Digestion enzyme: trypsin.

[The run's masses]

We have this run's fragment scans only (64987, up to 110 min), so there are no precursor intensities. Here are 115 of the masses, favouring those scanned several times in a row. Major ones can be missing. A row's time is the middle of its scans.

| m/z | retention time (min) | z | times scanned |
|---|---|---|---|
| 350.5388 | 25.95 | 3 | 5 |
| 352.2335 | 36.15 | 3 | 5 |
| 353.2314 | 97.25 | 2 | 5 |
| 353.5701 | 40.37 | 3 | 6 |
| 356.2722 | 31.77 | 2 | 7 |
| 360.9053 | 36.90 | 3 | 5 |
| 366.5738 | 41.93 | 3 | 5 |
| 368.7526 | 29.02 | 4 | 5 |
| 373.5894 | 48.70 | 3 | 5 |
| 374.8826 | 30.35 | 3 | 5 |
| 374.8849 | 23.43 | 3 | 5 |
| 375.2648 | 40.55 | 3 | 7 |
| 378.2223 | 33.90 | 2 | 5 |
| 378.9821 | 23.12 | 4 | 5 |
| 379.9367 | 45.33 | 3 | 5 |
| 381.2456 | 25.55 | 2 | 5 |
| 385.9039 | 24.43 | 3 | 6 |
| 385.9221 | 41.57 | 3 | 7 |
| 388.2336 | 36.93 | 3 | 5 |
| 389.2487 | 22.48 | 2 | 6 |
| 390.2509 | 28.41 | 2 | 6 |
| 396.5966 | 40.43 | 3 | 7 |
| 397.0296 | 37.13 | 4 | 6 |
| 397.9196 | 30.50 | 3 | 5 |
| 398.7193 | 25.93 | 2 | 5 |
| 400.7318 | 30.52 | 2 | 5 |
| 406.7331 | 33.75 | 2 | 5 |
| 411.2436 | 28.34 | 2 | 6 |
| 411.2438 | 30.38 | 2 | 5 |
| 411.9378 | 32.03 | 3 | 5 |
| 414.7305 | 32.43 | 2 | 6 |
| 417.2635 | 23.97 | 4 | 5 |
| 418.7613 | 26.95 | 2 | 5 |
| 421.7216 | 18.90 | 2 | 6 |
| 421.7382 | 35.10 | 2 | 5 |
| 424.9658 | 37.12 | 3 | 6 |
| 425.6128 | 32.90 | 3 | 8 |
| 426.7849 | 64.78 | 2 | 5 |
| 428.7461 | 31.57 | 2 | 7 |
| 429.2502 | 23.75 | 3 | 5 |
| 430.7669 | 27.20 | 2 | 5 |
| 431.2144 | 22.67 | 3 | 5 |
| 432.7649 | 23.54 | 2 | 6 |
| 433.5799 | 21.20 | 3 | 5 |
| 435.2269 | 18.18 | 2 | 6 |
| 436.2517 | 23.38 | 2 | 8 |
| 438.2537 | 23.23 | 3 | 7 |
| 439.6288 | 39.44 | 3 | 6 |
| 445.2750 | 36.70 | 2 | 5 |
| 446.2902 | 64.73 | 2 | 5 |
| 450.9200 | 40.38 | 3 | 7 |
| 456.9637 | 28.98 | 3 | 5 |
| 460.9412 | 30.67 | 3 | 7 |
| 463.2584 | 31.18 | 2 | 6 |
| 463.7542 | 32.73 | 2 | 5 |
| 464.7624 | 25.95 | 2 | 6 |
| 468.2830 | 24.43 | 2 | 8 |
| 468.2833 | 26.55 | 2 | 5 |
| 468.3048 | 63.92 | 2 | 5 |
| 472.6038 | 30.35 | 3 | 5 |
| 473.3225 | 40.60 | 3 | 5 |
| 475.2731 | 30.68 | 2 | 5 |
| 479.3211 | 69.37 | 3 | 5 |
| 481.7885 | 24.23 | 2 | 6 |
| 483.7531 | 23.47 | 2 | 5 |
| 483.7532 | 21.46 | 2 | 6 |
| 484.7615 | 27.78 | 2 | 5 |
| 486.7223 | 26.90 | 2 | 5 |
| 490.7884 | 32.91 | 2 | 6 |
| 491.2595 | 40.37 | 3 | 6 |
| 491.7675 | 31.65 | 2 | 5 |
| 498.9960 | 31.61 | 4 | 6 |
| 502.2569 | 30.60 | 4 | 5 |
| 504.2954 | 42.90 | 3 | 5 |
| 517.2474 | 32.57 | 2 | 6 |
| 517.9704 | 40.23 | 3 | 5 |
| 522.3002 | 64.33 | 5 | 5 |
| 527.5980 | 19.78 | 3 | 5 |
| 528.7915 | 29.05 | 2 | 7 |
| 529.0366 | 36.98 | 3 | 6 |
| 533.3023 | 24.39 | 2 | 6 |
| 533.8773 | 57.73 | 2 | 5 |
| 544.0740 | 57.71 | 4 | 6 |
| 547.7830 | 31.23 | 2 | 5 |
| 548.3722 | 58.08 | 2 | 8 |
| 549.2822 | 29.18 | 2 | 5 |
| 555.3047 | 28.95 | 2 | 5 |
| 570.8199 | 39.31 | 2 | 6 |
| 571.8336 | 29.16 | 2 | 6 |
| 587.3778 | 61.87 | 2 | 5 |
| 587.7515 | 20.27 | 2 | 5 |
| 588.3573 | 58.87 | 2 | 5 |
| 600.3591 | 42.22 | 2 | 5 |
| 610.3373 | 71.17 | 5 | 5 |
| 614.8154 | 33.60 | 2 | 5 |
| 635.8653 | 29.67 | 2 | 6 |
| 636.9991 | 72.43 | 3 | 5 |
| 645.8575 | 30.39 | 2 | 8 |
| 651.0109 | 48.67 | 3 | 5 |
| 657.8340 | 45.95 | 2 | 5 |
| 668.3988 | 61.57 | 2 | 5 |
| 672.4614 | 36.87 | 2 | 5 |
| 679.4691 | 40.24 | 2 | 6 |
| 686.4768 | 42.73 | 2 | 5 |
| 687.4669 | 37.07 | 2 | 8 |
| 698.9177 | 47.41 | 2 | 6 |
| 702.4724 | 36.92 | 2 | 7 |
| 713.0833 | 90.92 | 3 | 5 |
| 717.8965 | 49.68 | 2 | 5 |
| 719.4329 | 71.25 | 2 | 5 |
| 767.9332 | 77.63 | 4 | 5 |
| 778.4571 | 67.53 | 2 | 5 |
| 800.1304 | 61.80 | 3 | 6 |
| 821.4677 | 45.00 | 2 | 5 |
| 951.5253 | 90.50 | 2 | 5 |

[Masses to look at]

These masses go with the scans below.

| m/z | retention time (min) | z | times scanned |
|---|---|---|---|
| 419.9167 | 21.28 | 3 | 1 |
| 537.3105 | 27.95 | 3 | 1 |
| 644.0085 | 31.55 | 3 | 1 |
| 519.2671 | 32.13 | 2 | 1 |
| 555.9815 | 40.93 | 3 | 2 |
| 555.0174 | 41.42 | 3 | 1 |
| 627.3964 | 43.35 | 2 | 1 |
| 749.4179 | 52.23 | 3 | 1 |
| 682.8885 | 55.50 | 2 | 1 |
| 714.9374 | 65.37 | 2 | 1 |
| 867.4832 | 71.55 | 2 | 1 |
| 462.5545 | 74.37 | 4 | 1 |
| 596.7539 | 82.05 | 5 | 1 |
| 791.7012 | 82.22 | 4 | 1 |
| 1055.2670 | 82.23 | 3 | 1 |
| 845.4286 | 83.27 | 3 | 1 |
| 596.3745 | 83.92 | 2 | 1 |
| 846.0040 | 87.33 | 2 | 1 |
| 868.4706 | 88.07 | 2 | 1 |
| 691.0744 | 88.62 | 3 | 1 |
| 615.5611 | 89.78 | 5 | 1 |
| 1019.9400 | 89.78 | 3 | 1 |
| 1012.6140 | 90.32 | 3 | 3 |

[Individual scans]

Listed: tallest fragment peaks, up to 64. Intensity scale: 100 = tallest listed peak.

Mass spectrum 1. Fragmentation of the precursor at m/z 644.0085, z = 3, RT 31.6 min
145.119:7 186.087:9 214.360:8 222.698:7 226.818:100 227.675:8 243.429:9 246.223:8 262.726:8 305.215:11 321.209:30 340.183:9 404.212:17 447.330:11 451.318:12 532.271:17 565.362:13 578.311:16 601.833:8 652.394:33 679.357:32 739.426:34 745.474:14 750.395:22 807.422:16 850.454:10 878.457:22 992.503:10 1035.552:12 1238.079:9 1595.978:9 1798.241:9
Fragment matches: y1+ at 451.318; y2+ at 565.362; y3+ at 652.394; y4+ at 739.426; b3+ at 578.311; b4+ at 679.357; b5+ at 750.395; b6+ at 807.422; b7+ at 878.457; b8+ at 992.503; y5-NH3+ at 850.454; internal-AN at 186.087; intact tag at 305.215
Putative peptide: (+304.21)-TGN(+0.98)TAGANAQSSNK(+304.21)
Confidence: fairly high, 95%
Competing matches: none in contention

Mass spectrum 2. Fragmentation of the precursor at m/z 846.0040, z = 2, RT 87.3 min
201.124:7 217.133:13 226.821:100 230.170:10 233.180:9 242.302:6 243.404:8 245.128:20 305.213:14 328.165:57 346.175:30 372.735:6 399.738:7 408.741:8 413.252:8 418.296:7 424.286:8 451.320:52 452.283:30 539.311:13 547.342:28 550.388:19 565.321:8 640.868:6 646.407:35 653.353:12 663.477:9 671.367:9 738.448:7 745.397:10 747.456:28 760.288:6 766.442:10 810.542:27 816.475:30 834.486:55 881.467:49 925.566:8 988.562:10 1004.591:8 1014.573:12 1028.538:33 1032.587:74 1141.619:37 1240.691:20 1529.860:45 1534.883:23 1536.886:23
Fragment matches: y1+ at 451.320; y2+ at 550.388; y3+ at 663.477; y4+ at 810.542; y5+ at 925.566; b1+ at 452.283; b2+ at 539.311; b3+ at 653.353; b4+ at 766.442; b5+ at 881.467; b6+ at 1028.538; b7+ at 1141.619; b8+ at 1240.691; a1+ at 424.286; a4+ at 738.448; intact tag at 305.213
Putative peptide: (+304.21)-FSNLDFLVK(+304.21)
Confidence: high, 99%
Competing matches: none in contention

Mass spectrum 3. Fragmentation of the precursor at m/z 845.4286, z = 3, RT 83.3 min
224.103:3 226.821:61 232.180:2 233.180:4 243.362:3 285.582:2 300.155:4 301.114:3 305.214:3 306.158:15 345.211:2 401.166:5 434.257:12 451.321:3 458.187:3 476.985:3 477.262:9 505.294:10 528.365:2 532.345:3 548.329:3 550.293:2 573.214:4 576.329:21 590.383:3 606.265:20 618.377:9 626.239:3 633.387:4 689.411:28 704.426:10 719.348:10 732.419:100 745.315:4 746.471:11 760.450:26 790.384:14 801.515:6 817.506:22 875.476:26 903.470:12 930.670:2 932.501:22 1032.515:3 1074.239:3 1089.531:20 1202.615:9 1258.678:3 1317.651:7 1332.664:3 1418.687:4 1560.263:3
Fragment matches: y2+ at 306.158; y5+ at 606.265; y6+ at 719.348; y7+ at 790.384; y8+ at 903.470; y9+ at 1032.515; y10+ at 1089.531; y11+ at 1202.615; y12+ at 1317.651; y13+ at 1418.687; b2+ at 477.262; b3+ at 576.329; b4+ at 689.411; b5+ at 760.450; b6+ at 875.476; b7+ at 932.501; b11+ at 1332.664; a3+ at 548.329; internal-LAD at 300.155; internal-GQN(+0.98) at 301.114; internal-PSTD at 401.166; intact tag at 305.214
Putative peptide: (+304.21)-GDVLADGPSTDLGELALGQN(+0.98)MR
Confidence: fairly high, 85%
Competing matches: (+304.21)-GDVLADGPSTDLGELALGQ(+0.98)NMR [very low, 10%]
Same sequence; the site is what is uncertain.

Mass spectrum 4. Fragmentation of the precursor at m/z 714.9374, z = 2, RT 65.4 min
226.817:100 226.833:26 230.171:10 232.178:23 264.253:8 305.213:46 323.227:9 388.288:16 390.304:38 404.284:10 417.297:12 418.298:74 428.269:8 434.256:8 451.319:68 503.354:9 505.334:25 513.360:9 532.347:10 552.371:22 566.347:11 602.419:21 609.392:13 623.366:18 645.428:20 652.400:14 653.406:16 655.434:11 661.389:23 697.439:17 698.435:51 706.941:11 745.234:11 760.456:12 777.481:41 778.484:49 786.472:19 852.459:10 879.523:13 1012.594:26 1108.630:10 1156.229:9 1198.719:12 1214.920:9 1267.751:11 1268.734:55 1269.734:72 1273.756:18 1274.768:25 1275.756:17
Fragment matches: y1+ at 451.319; y2+ at 552.371; y3+ at 609.392; y5+ at 777.481; b1+ at 418.298; b2+ at 505.334; b3+ at 652.400; y5-NH3+ at 760.456; a1+ at 390.304; intact tag at 305.213
Putative peptide: (+304.21)-ISFPAGTK(+304.21)
Confidence: high, 98%
Competing matches: none in contention

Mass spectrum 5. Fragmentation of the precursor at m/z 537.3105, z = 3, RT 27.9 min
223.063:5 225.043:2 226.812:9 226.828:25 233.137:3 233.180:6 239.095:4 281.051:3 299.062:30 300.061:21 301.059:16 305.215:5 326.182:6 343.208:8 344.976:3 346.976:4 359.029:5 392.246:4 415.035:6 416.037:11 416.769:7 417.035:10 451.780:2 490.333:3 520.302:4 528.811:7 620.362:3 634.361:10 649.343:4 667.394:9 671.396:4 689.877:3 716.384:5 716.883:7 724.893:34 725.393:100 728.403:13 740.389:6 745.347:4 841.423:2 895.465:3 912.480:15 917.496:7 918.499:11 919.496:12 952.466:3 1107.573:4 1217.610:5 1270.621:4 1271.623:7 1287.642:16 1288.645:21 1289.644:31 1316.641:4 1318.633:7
Fragment matches: y3+ at 343.208; y5++ at 416.769; b1+ at 392.246; b2+ at 520.302; b3+ at 649.343; b6++ at 634.361; y3-NH3+ at 326.182; intact tag at 305.215
Putative peptide: (+304.21)-SQEEGK(+304.21)PAR
Confidence: medium, 70%
Competing matches: none in contention

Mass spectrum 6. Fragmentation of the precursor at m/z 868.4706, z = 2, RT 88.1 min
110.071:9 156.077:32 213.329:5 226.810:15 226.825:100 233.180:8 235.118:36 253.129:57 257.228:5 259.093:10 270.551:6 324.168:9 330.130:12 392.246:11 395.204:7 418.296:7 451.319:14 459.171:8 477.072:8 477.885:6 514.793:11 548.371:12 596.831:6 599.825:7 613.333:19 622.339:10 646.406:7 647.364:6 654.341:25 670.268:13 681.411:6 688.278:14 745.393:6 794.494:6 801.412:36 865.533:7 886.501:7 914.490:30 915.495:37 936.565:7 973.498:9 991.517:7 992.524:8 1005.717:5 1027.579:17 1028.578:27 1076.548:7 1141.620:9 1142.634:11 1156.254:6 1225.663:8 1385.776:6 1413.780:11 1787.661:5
Fragment matches: y1+ at 156.077; y2+ at 253.129; y3+ at 324.168; y4+ at 395.204; b1+ at 392.246; b3+ at 654.341; b4+ at 801.412; b5+ at 914.490; b6+ at 1027.579; b7+ at 1141.620; y2-H2O+ at 235.118; a5+ at 886.501; imm H at 110.071
Putative peptide: (+304.21)-SFDFILNTVAAPH
Confidence: high, 99%
Competing matches: none in contention

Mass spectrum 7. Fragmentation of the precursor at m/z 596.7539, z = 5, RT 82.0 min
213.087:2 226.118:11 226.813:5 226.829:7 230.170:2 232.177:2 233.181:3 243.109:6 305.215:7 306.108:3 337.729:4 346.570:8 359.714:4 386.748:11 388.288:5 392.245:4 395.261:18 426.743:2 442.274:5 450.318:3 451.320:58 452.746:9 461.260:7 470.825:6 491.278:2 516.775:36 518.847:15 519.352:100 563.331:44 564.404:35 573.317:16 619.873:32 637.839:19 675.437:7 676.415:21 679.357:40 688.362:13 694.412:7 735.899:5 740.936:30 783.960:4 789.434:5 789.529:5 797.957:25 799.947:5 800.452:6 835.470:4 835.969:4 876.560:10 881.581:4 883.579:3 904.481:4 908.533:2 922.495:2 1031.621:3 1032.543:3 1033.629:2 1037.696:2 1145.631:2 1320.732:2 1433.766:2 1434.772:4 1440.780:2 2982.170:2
Fragment matches: y1+ at 451.320; y3++ at 470.825; y4+ at 1037.696; y4++ at 519.352; y4+++ at 346.570; b1+ at 442.274; b3++ at 359.714; b5+ at 904.481; b5++ at 452.746; b6+ at 1032.543; b6++ at 516.775; b7+ at 1145.631; b7++ at 573.317; b8++ at 637.839; b9++ at 688.362; b13++ at 922.495; b9-H2O++ at 679.357; b10-H2O++ at 735.899; internal-NQ at 243.109; intact tag at 305.215
Putative peptide: (+304.21)-HIYADQIETLLNQVPGK(+304.21)K(+304.21)
Confidence: high, 99%
Competing matches: none in contention

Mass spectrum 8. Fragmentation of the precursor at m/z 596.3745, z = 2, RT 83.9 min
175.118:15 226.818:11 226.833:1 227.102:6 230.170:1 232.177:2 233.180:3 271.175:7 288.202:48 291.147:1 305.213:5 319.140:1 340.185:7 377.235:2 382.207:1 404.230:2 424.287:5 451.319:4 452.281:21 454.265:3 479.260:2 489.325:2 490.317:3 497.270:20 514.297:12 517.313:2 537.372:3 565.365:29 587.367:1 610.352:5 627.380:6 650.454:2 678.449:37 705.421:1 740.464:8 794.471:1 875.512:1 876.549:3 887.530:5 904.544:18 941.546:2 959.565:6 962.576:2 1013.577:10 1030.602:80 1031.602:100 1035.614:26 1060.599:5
Fragment matches: y1+ at 175.118; y2+ at 288.202; y4+ at 514.297; y5+ at 627.380; y6+ at 740.464; b1+ at 452.281; b2+ at 565.365; b3+ at 678.449; b5+ at 904.544; y2-NH3+ at 271.175; y4-NH3+ at 497.270; y5-NH3+ at 610.352; a1+ at 424.287; a2+ at 537.372; a3+ at 650.454; a5+ at 876.549; p-H2O++ at 587.367; internal-PE at 227.102; internal-LPE at 340.185; intact tag at 305.213
Putative peptide: (+304.21)-FILPELR
Confidence: fairly high, 95%
Competing matches: none in contention

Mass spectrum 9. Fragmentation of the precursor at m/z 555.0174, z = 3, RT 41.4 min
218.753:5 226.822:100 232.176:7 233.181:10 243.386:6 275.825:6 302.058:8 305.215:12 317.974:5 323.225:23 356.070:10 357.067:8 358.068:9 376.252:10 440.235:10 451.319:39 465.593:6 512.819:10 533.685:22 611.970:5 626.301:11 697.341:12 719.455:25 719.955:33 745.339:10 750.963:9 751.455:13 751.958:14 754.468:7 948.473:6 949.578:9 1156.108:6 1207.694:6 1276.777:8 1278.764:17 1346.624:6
Fragment matches: no assignments
Putative peptide: none found

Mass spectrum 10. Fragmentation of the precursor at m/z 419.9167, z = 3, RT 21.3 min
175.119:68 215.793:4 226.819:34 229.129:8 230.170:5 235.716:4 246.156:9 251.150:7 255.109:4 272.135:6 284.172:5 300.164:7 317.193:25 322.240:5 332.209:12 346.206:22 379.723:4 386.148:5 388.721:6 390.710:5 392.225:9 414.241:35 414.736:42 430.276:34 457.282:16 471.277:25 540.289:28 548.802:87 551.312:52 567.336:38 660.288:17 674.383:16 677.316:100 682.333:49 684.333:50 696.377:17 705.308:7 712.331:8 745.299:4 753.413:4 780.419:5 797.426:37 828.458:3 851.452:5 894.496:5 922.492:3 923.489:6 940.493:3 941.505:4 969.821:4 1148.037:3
Fragment matches: y1+ at 175.119; y2+ at 246.156; y3+ at 317.193; y4+ at 430.276; y5+ at 567.336; y5++ at 284.172; y6+ at 696.377; y7+ at 797.426; b3++ at 346.206; b4+ at 828.458; b4++ at 414.736; b5++ at 471.277; y2-NH3+ at 229.129; y3-NH3+ at 300.164; b3-NH3+ at 674.383; p-NH3+++ at 414.241; internal-HL at 251.150
Putative peptide: (+304.21)-RTEHLAAR
Confidence: high, 99%
Competing matches: none in contention

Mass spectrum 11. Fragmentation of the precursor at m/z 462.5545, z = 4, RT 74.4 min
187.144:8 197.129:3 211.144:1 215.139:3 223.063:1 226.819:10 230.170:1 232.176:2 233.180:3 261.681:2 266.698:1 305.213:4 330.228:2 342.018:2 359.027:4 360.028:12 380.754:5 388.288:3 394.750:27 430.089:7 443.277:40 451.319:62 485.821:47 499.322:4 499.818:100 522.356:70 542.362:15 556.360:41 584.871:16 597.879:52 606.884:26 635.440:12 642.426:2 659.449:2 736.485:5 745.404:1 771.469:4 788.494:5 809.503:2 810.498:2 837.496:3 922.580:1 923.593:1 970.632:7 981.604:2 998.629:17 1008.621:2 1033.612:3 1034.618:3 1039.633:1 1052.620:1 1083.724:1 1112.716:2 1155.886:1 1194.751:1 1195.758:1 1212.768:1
Fragment matches: y1+ at 451.319; y2+ at 522.356; y2++ at 261.681; y3+ at 635.440; y4+ at 736.485; b3+ at 659.449; b3++ at 330.228; b4+ at 788.494; b4++ at 394.750; b5++ at 443.277; b6+ at 998.629; b6++ at 499.818; b7++ at 556.360; b8+ at 1212.768; b8++ at 606.884; b3-NH3+ at 642.426; b4-NH3+ at 771.469; b6-NH3+ at 981.604; b8-H2O+ at 1194.751; b8-H2O++ at 597.879; a6+ at 970.632; internal-IT-CO at 187.144; internal-IT-H2O at 197.129; internal-PL at 211.144; internal-IT at 215.139; intact tag at 305.213; b8-H2O+ isotope at 1195.758
Putative peptide: (+304.21)-RVVEPLITLAK(+304.21)
Confidence: high, 99%
Competing matches: none in contention

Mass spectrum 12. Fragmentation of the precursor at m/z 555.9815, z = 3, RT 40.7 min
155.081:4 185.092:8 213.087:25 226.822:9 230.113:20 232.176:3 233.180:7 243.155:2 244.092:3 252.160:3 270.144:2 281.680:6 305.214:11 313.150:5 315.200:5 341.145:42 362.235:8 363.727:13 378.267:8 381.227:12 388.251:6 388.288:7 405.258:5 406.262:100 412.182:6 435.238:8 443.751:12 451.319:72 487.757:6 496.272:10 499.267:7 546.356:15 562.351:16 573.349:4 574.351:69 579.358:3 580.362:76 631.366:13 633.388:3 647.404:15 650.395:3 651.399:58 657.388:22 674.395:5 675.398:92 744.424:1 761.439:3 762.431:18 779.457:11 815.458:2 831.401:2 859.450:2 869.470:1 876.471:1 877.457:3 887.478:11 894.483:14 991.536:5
Fragment matches: y1+ at 451.319; y2+ at 580.362; y3+ at 651.399; y4+ at 779.457; y5+ at 894.483; y6+ at 991.536; y6++ at 496.272; b1+ at 406.262; b3+ at 574.351; b4+ at 675.398; b6+ at 887.478; y2-H2O+ at 562.351; y2-H2O++ at 281.680; y3-H2O+ at 633.388; y4-NH3+ at 762.431; y4-H2O++ at 381.227; y5-H2O+ at 876.471; y5-NH3+ at 877.457; y6-NH3++ at 487.757; b4-H2O+ at 657.388; b6-H2O+ at 869.470; a1+ at 378.267; a3+ at 546.356; a4+ at 647.404; internal-PD-CO at 185.092; internal-PD at 213.087; internal-DQ at 244.092; internal-PAT at 270.144; internal-PDQ at 341.145; internal-PDQA at 412.182; intact tag at 305.214
Putative peptide: (+304.21)-TPATPDQAEK(+304.21)
Confidence: high, 99%
Competing matches: none in contention

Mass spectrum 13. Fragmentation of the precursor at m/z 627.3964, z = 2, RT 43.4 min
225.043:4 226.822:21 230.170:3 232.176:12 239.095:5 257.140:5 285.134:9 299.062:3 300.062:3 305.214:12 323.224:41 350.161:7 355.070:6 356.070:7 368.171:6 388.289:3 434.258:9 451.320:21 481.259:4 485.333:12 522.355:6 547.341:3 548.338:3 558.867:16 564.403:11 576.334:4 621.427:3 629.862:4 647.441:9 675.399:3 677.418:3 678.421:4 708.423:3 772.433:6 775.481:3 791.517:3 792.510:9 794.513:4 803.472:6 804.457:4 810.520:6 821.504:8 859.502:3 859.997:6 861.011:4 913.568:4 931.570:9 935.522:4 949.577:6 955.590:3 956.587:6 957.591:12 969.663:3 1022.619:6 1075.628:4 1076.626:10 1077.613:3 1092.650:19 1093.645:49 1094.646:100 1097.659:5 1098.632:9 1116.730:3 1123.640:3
Fragment matches: no assignments
Putative peptide: none found

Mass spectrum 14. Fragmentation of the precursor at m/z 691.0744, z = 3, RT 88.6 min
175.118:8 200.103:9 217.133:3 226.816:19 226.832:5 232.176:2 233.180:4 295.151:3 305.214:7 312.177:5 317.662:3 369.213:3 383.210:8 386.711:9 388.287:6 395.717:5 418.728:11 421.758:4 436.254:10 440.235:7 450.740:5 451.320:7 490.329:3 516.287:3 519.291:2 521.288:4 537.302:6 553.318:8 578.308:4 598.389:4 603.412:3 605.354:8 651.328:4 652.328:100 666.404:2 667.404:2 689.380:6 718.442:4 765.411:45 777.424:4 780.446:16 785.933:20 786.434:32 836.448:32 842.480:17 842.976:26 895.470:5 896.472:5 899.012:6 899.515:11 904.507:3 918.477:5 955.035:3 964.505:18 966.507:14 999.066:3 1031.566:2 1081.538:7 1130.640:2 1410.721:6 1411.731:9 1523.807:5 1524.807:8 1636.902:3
Fragment matches: y1+ at 451.320; y2+ at 598.389; y4++ at 421.758; b2+ at 521.288; b4+ at 689.380; b6+ at 918.477; b7+ at 1031.566; b8+ at 1130.640; y10-H2O++ at 718.442; intact tag at 305.214
Putative peptide: (+304.21)-DTPATQLVVPFFK(+304.21)
Confidence: fairly high, 90%
Competing matches: none in contention
Looks chimeric with: (+304.21)-MTDIAQLLGK(+304.21)DADNLLQHR/4 at m/z 690.89, with y1+ at 175.118; y2+ at 312.177; y3+ at 440.235; b2+ at 537.302; y4+ at 553.318; b3+ at 652.328; y5+ at 666.404; b4+ at 765.411; y6+ at 780.446; b5+ at 836.448; y7+ at 895.470; b6+ at 964.505; y8+ at 966.507; y9+ at 1081.538

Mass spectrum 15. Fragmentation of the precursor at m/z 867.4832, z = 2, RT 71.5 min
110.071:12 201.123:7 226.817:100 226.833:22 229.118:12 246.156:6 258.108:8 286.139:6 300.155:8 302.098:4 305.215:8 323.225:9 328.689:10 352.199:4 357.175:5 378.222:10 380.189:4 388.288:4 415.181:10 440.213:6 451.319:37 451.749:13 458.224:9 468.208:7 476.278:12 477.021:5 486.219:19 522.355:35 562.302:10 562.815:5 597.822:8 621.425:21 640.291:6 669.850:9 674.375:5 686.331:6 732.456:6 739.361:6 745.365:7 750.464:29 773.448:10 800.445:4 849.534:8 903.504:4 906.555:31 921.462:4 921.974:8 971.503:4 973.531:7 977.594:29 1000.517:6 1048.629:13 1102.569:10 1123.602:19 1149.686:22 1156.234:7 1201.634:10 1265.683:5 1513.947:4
Fragment matches: y1+ at 451.319; y2+ at 522.355; y3+ at 621.425; y4+ at 750.464; y5+ at 849.534; y6+ at 906.555; y7+ at 977.594; y8+ at 1048.629; y9+ at 1149.686; b2+ at 229.118; b3+ at 300.155; b4+ at 415.181; b5+ at 486.219; b7+ at 686.331; y4-H2O+ at 732.456; b5-H2O+ at 468.208; b8-H2O+ at 739.361; a2+ at 201.123; a5+ at 458.224; internal-ADA at 258.108; internal-DAV at 286.139; internal-ADAV at 357.175; intact tag at 305.215
Putative peptide: DIADAVTAAGVEVAK(+304.21)
Confidence: high, 99%
Competing matches: none in contention

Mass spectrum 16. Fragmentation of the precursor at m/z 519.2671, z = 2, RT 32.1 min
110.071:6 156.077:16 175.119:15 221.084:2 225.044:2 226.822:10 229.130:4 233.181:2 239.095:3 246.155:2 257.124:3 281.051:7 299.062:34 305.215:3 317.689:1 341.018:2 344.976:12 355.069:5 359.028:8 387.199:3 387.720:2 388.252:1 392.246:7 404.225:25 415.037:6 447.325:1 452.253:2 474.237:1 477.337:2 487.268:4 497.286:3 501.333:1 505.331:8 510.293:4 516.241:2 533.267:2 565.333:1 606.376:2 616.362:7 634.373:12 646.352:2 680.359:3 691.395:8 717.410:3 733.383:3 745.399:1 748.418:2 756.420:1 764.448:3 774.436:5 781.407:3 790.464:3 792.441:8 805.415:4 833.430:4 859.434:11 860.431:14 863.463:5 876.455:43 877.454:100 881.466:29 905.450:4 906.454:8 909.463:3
Fragment matches: no assignments
Putative peptide: no confident match
Part of the spectrum fits: (+304.21)-SIEGTAR/2 at m/z 519.30, with y1+ at 175.119; y2+ at 246.155; y4+ at 404.225; b2+ at 505.331; y5+ at 533.267; b3+ at 634.373; y6+ at 646.352; b4+ at 691.395; b5+ at 792.441

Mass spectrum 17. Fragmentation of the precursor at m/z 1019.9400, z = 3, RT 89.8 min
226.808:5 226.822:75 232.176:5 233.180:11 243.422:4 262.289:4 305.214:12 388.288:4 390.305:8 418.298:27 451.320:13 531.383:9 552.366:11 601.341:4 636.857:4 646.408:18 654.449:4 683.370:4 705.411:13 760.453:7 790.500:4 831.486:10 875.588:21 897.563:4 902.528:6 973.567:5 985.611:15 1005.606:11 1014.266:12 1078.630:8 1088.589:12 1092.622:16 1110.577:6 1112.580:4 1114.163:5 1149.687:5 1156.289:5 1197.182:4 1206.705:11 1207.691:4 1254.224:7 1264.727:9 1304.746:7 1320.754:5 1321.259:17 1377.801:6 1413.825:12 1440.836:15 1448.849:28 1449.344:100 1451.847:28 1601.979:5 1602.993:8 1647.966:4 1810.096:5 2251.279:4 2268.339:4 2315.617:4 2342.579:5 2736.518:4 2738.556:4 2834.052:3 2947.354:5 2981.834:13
Fragment matches: y1+ at 451.320; y2+ at 552.366; y5+ at 875.588; y6++ at 654.449; y9++ at 790.500; y16++ at 1114.163; y17++ at 1149.687; y18++ at 1206.705; y20++ at 1320.754; b1+ at 418.298; b2+ at 531.383; b3+ at 646.408; b4+ at 760.453; b5+ at 831.486; b6+ at 902.528; b7+ at 973.567; b8+ at 1110.577; b18++ at 1197.182; a1+ at 390.305; p-NH3+++ at 1014.266; intact tag at 305.214
Putative peptide: (+304.21)-LLDNAAADLAAISGQK(+304.21)PLITK(+304.21) and a sodium ion in place of a proton (+21.982 Da), position not fixed by the fragments
Confidence: fairly high, 90%
Competing matches: none in contention

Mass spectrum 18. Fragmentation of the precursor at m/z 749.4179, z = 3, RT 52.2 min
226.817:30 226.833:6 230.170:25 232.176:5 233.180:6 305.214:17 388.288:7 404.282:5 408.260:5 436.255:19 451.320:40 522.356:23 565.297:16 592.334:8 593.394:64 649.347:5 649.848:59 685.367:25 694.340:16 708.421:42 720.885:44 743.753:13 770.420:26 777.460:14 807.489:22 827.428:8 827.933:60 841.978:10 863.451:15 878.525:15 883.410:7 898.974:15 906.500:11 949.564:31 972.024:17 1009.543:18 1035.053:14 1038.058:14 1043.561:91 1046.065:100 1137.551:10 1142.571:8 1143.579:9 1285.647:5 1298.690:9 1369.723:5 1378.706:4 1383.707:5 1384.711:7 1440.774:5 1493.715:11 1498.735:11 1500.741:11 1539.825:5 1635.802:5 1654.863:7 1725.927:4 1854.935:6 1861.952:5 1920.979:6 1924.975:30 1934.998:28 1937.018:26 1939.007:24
Fragment matches: no assignments
Putative peptide: unidentified

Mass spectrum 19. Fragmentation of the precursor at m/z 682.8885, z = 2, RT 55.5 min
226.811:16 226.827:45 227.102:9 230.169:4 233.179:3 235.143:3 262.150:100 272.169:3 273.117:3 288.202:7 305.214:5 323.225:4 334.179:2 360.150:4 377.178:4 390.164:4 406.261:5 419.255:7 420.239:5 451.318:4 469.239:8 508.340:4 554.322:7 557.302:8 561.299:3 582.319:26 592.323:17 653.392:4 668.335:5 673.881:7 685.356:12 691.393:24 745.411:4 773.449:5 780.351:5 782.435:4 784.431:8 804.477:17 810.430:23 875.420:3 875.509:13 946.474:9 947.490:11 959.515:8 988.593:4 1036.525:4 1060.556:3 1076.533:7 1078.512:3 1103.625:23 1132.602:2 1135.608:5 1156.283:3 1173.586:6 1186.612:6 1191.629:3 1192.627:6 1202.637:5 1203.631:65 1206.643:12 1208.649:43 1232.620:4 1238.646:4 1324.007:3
Fragment matches: y2+ at 262.150; y3+ at 377.178; y5+ at 561.299; y7+ at 773.449; y9+ at 959.515; b1+ at 406.261; b3+ at 592.323; b4+ at 691.393; b5+ at 804.477; b6+ at 875.509; b7+ at 988.593; b8+ at 1103.625; y3-NH3+ at 360.150; p-H2O++ at 673.881; intact tag at 305.214
Putative peptide: (+304.21)-TGEVIALDSR
Confidence: high, 99%
Competing matches: none in contention

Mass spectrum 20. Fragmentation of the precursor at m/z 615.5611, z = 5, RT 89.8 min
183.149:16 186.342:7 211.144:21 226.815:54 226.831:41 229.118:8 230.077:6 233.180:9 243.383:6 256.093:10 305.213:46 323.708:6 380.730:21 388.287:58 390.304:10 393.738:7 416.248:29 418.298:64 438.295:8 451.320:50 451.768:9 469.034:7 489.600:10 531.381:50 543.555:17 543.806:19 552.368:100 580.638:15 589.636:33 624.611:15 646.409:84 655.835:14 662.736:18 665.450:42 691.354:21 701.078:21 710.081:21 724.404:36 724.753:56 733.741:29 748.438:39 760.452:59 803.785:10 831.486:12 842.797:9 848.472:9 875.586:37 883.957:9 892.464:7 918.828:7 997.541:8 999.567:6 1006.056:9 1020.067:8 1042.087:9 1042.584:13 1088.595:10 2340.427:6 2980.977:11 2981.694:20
Fragment matches: no assignments
Putative peptide: not identified

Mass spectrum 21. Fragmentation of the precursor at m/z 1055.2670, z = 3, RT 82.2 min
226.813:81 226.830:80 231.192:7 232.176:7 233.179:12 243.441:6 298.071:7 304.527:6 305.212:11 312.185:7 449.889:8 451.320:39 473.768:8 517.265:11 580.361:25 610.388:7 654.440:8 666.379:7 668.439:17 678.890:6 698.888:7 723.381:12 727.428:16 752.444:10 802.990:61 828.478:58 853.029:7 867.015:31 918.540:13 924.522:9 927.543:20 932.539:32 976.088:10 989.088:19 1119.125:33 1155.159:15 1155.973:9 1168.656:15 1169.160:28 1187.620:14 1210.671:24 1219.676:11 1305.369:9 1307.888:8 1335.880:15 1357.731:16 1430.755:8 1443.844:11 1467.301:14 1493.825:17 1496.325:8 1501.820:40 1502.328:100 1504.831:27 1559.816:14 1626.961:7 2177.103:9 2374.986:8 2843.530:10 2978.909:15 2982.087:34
Fragment matches: y1+ at 451.320; y2+ at 580.361; y3+ at 727.428; y4+ at 828.478; y5+ at 927.543; y7+ at 1187.620; y10+ at 1559.816; b6+ at 1335.880; b6++ at 668.439; b9++ at 802.990; b10++ at 867.015; b11++ at 932.539; b12++ at 989.088; b14++ at 1119.125; b15++ at 1168.656; b5-NH3++ at 610.388; b16-NH3++ at 1210.671; intact tag at 305.212; b15++ isotope at 1169.160
Putative peptide: (+304.21)-FK(+304.21)RPVVPGDQMIMEVTFEK(+304.21)
Confidence: high, 99%
Competing matches: none in contention

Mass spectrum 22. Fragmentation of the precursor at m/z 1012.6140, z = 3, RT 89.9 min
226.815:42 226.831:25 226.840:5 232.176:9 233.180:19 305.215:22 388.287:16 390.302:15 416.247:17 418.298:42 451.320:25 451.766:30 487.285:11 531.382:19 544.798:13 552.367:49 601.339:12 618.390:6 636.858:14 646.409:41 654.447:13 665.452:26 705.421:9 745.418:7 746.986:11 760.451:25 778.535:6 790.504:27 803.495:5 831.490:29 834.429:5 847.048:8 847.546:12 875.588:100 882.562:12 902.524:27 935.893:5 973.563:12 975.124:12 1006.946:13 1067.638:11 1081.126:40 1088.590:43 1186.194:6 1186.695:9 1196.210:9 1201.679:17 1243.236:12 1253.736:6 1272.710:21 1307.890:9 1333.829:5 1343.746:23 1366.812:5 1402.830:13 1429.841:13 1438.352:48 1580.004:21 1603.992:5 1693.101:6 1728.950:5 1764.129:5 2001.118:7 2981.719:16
Relative to scan 17, the neutral mass is about 21.98 Da lighter. Recurring here: that scan's b5+, b6+, b7+, y1+, y2+, y5+, y6++ and y9++. Shifted by that mass, divided by the ion's charge: scan 17's b8+ to 1088.590, b18++ to 1186.194.
Fragment matches: y1+ at 451.320; y2+ at 552.367; y3+ at 665.452; y4+ at 778.535; y5+ at 875.588; y6+ at 1307.890; y6++ at 654.447; y8++ at 746.986; y9+ at 1580.004; y9++ at 790.504; y10++ at 847.048; y11+ at 1764.129; y11++ at 882.562; b1+ at 418.298; b2+ at 531.382; b3+ at 646.409; b4+ at 760.451; b5+ at 831.490; b6+ at 902.524; b7+ at 973.563; b8+ at 1088.590; b9+ at 1201.679; b10+ at 1272.710; b11+ at 1343.746; b15+ at 1728.950; b16++ at 1081.126; b18++ at 1186.194; a1+ at 390.302; a5+ at 803.495; p-NH3+++ at 1006.946; internal-GQK(+304.21) at 618.390; internal-SGQK(+304.21) at 705.421; intact tag at 305.215; y10++ isotope at 847.546; b18++ isotope at 1186.695
Putative peptide: (+304.21)-LLDNAAADLAAISGQK(+304.21)PLITK(+304.21)
Confidence: high, 99%
Competing matches: none in contention

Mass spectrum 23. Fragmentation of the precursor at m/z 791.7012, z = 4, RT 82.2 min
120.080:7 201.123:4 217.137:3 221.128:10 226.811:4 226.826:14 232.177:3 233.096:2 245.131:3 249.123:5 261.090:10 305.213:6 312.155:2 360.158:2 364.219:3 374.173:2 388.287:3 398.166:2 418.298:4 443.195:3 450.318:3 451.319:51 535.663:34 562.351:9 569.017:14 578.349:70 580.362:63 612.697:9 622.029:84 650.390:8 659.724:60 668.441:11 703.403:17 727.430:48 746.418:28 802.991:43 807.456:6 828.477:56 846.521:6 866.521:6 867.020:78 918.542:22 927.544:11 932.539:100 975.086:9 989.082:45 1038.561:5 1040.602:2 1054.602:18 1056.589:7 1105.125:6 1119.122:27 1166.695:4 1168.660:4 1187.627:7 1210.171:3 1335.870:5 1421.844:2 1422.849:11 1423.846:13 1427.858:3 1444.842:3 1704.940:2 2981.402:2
The same neutral mass as scan 21, in a different charge state and at about the same time. The peaks in common include scan 21's b14++, b15++, y1+, y2+, y3+, y4+, y5+ and y7+.
Fragment matches: y1+ at 451.319; y2+ at 580.362; y3+ at 727.430; y3++ at 364.219; y4+ at 828.477; y5+ at 927.544; y6+ at 1056.589; y7+ at 1187.627; b6+ at 1335.870; b6++ at 668.441; b9++ at 802.991; b9+++ at 535.663; b10++ at 867.020; b10+++ at 578.349; b11++ at 932.539; b11+++ at 622.029; b12++ at 989.082; b12+++ at 659.724; b13++ at 1054.602; b13+++ at 703.403; b14++ at 1119.122; b14+++ at 746.418; b15++ at 1168.660; y2-H2O+ at 562.351; b16-H2O++ at 1210.171; internal-VT at 201.123; internal-MI-CO at 217.137; internal-TF-CO at 221.128; internal-ME-CO at 233.096; internal-MI at 245.131; internal-TF at 249.123; internal-ME at 261.090; internal-MEV at 360.158; internal-IME at 374.173; internal-PGDQ at 398.166; imm F at 120.080; intact tag at 305.213
Putative peptide: (+304.21)-FK(+304.21)RPVVPGDQMIMEVTFEK(+304.21)
Confidence: high, 99%
Competing matches: none in contention

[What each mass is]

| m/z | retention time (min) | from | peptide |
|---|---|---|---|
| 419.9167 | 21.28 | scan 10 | (+304.21)-RTEHLAAR |
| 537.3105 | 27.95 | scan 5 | (+304.21)-SQEEGK(+304.21)PAR (uncertain) |
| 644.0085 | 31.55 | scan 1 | (+304.21)-TGN(+0.98)TAGANAQSSNK(+304.21) |
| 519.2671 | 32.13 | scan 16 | unlabelled |
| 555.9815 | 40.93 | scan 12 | (+304.21)-TPATPDQAEK(+304.21) |
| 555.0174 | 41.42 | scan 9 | unlabelled |
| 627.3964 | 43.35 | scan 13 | unlabelled |
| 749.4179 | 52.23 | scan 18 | unlabelled |
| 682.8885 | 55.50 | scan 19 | (+304.21)-TGEVIALDSR |
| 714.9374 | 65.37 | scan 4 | (+304.21)-ISFPAGTK(+304.21) |
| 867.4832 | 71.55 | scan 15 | DIADAVTAAGVEVAK(+304.21) |
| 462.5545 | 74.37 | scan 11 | (+304.21)-RVVEPLITLAK(+304.21) |
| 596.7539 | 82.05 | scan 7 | (+304.21)-HIYADQIETLLNQVPGK(+304.21)K(+304.21) |
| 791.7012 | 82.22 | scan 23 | (+304.21)-FK(+304.21)RPVVPGDQMIMEVTFEK(+304.21) |
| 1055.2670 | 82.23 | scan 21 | (+304.21)-FK(+304.21)RPVVPGDQMIMEVTFEK(+304.21) |
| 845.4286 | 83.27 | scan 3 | (+304.21)-GDVLADGPSTDLGELALGQN(+0.98)MR (site uncertain) |
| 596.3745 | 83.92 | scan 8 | (+304.21)-FILPELR |
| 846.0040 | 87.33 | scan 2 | (+304.21)-FSNLDFLVK(+304.21) |
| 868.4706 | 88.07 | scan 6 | (+304.21)-SFDFILNTVAAPH |
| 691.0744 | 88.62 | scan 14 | (+304.21)-DTPATQLVVPFFK(+304.21) |
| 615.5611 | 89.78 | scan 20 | unlabelled |
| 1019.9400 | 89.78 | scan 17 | (+304.21)-LLDNAAADLAAISGQK(+304.21)PLITK(+304.21), carrying a sodium ion in place of a proton (+21.982 Da) at an undetermined site |
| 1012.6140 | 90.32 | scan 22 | (+304.21)-LLDNAAADLAAISGQK(+304.21)PLITK(+304.21) |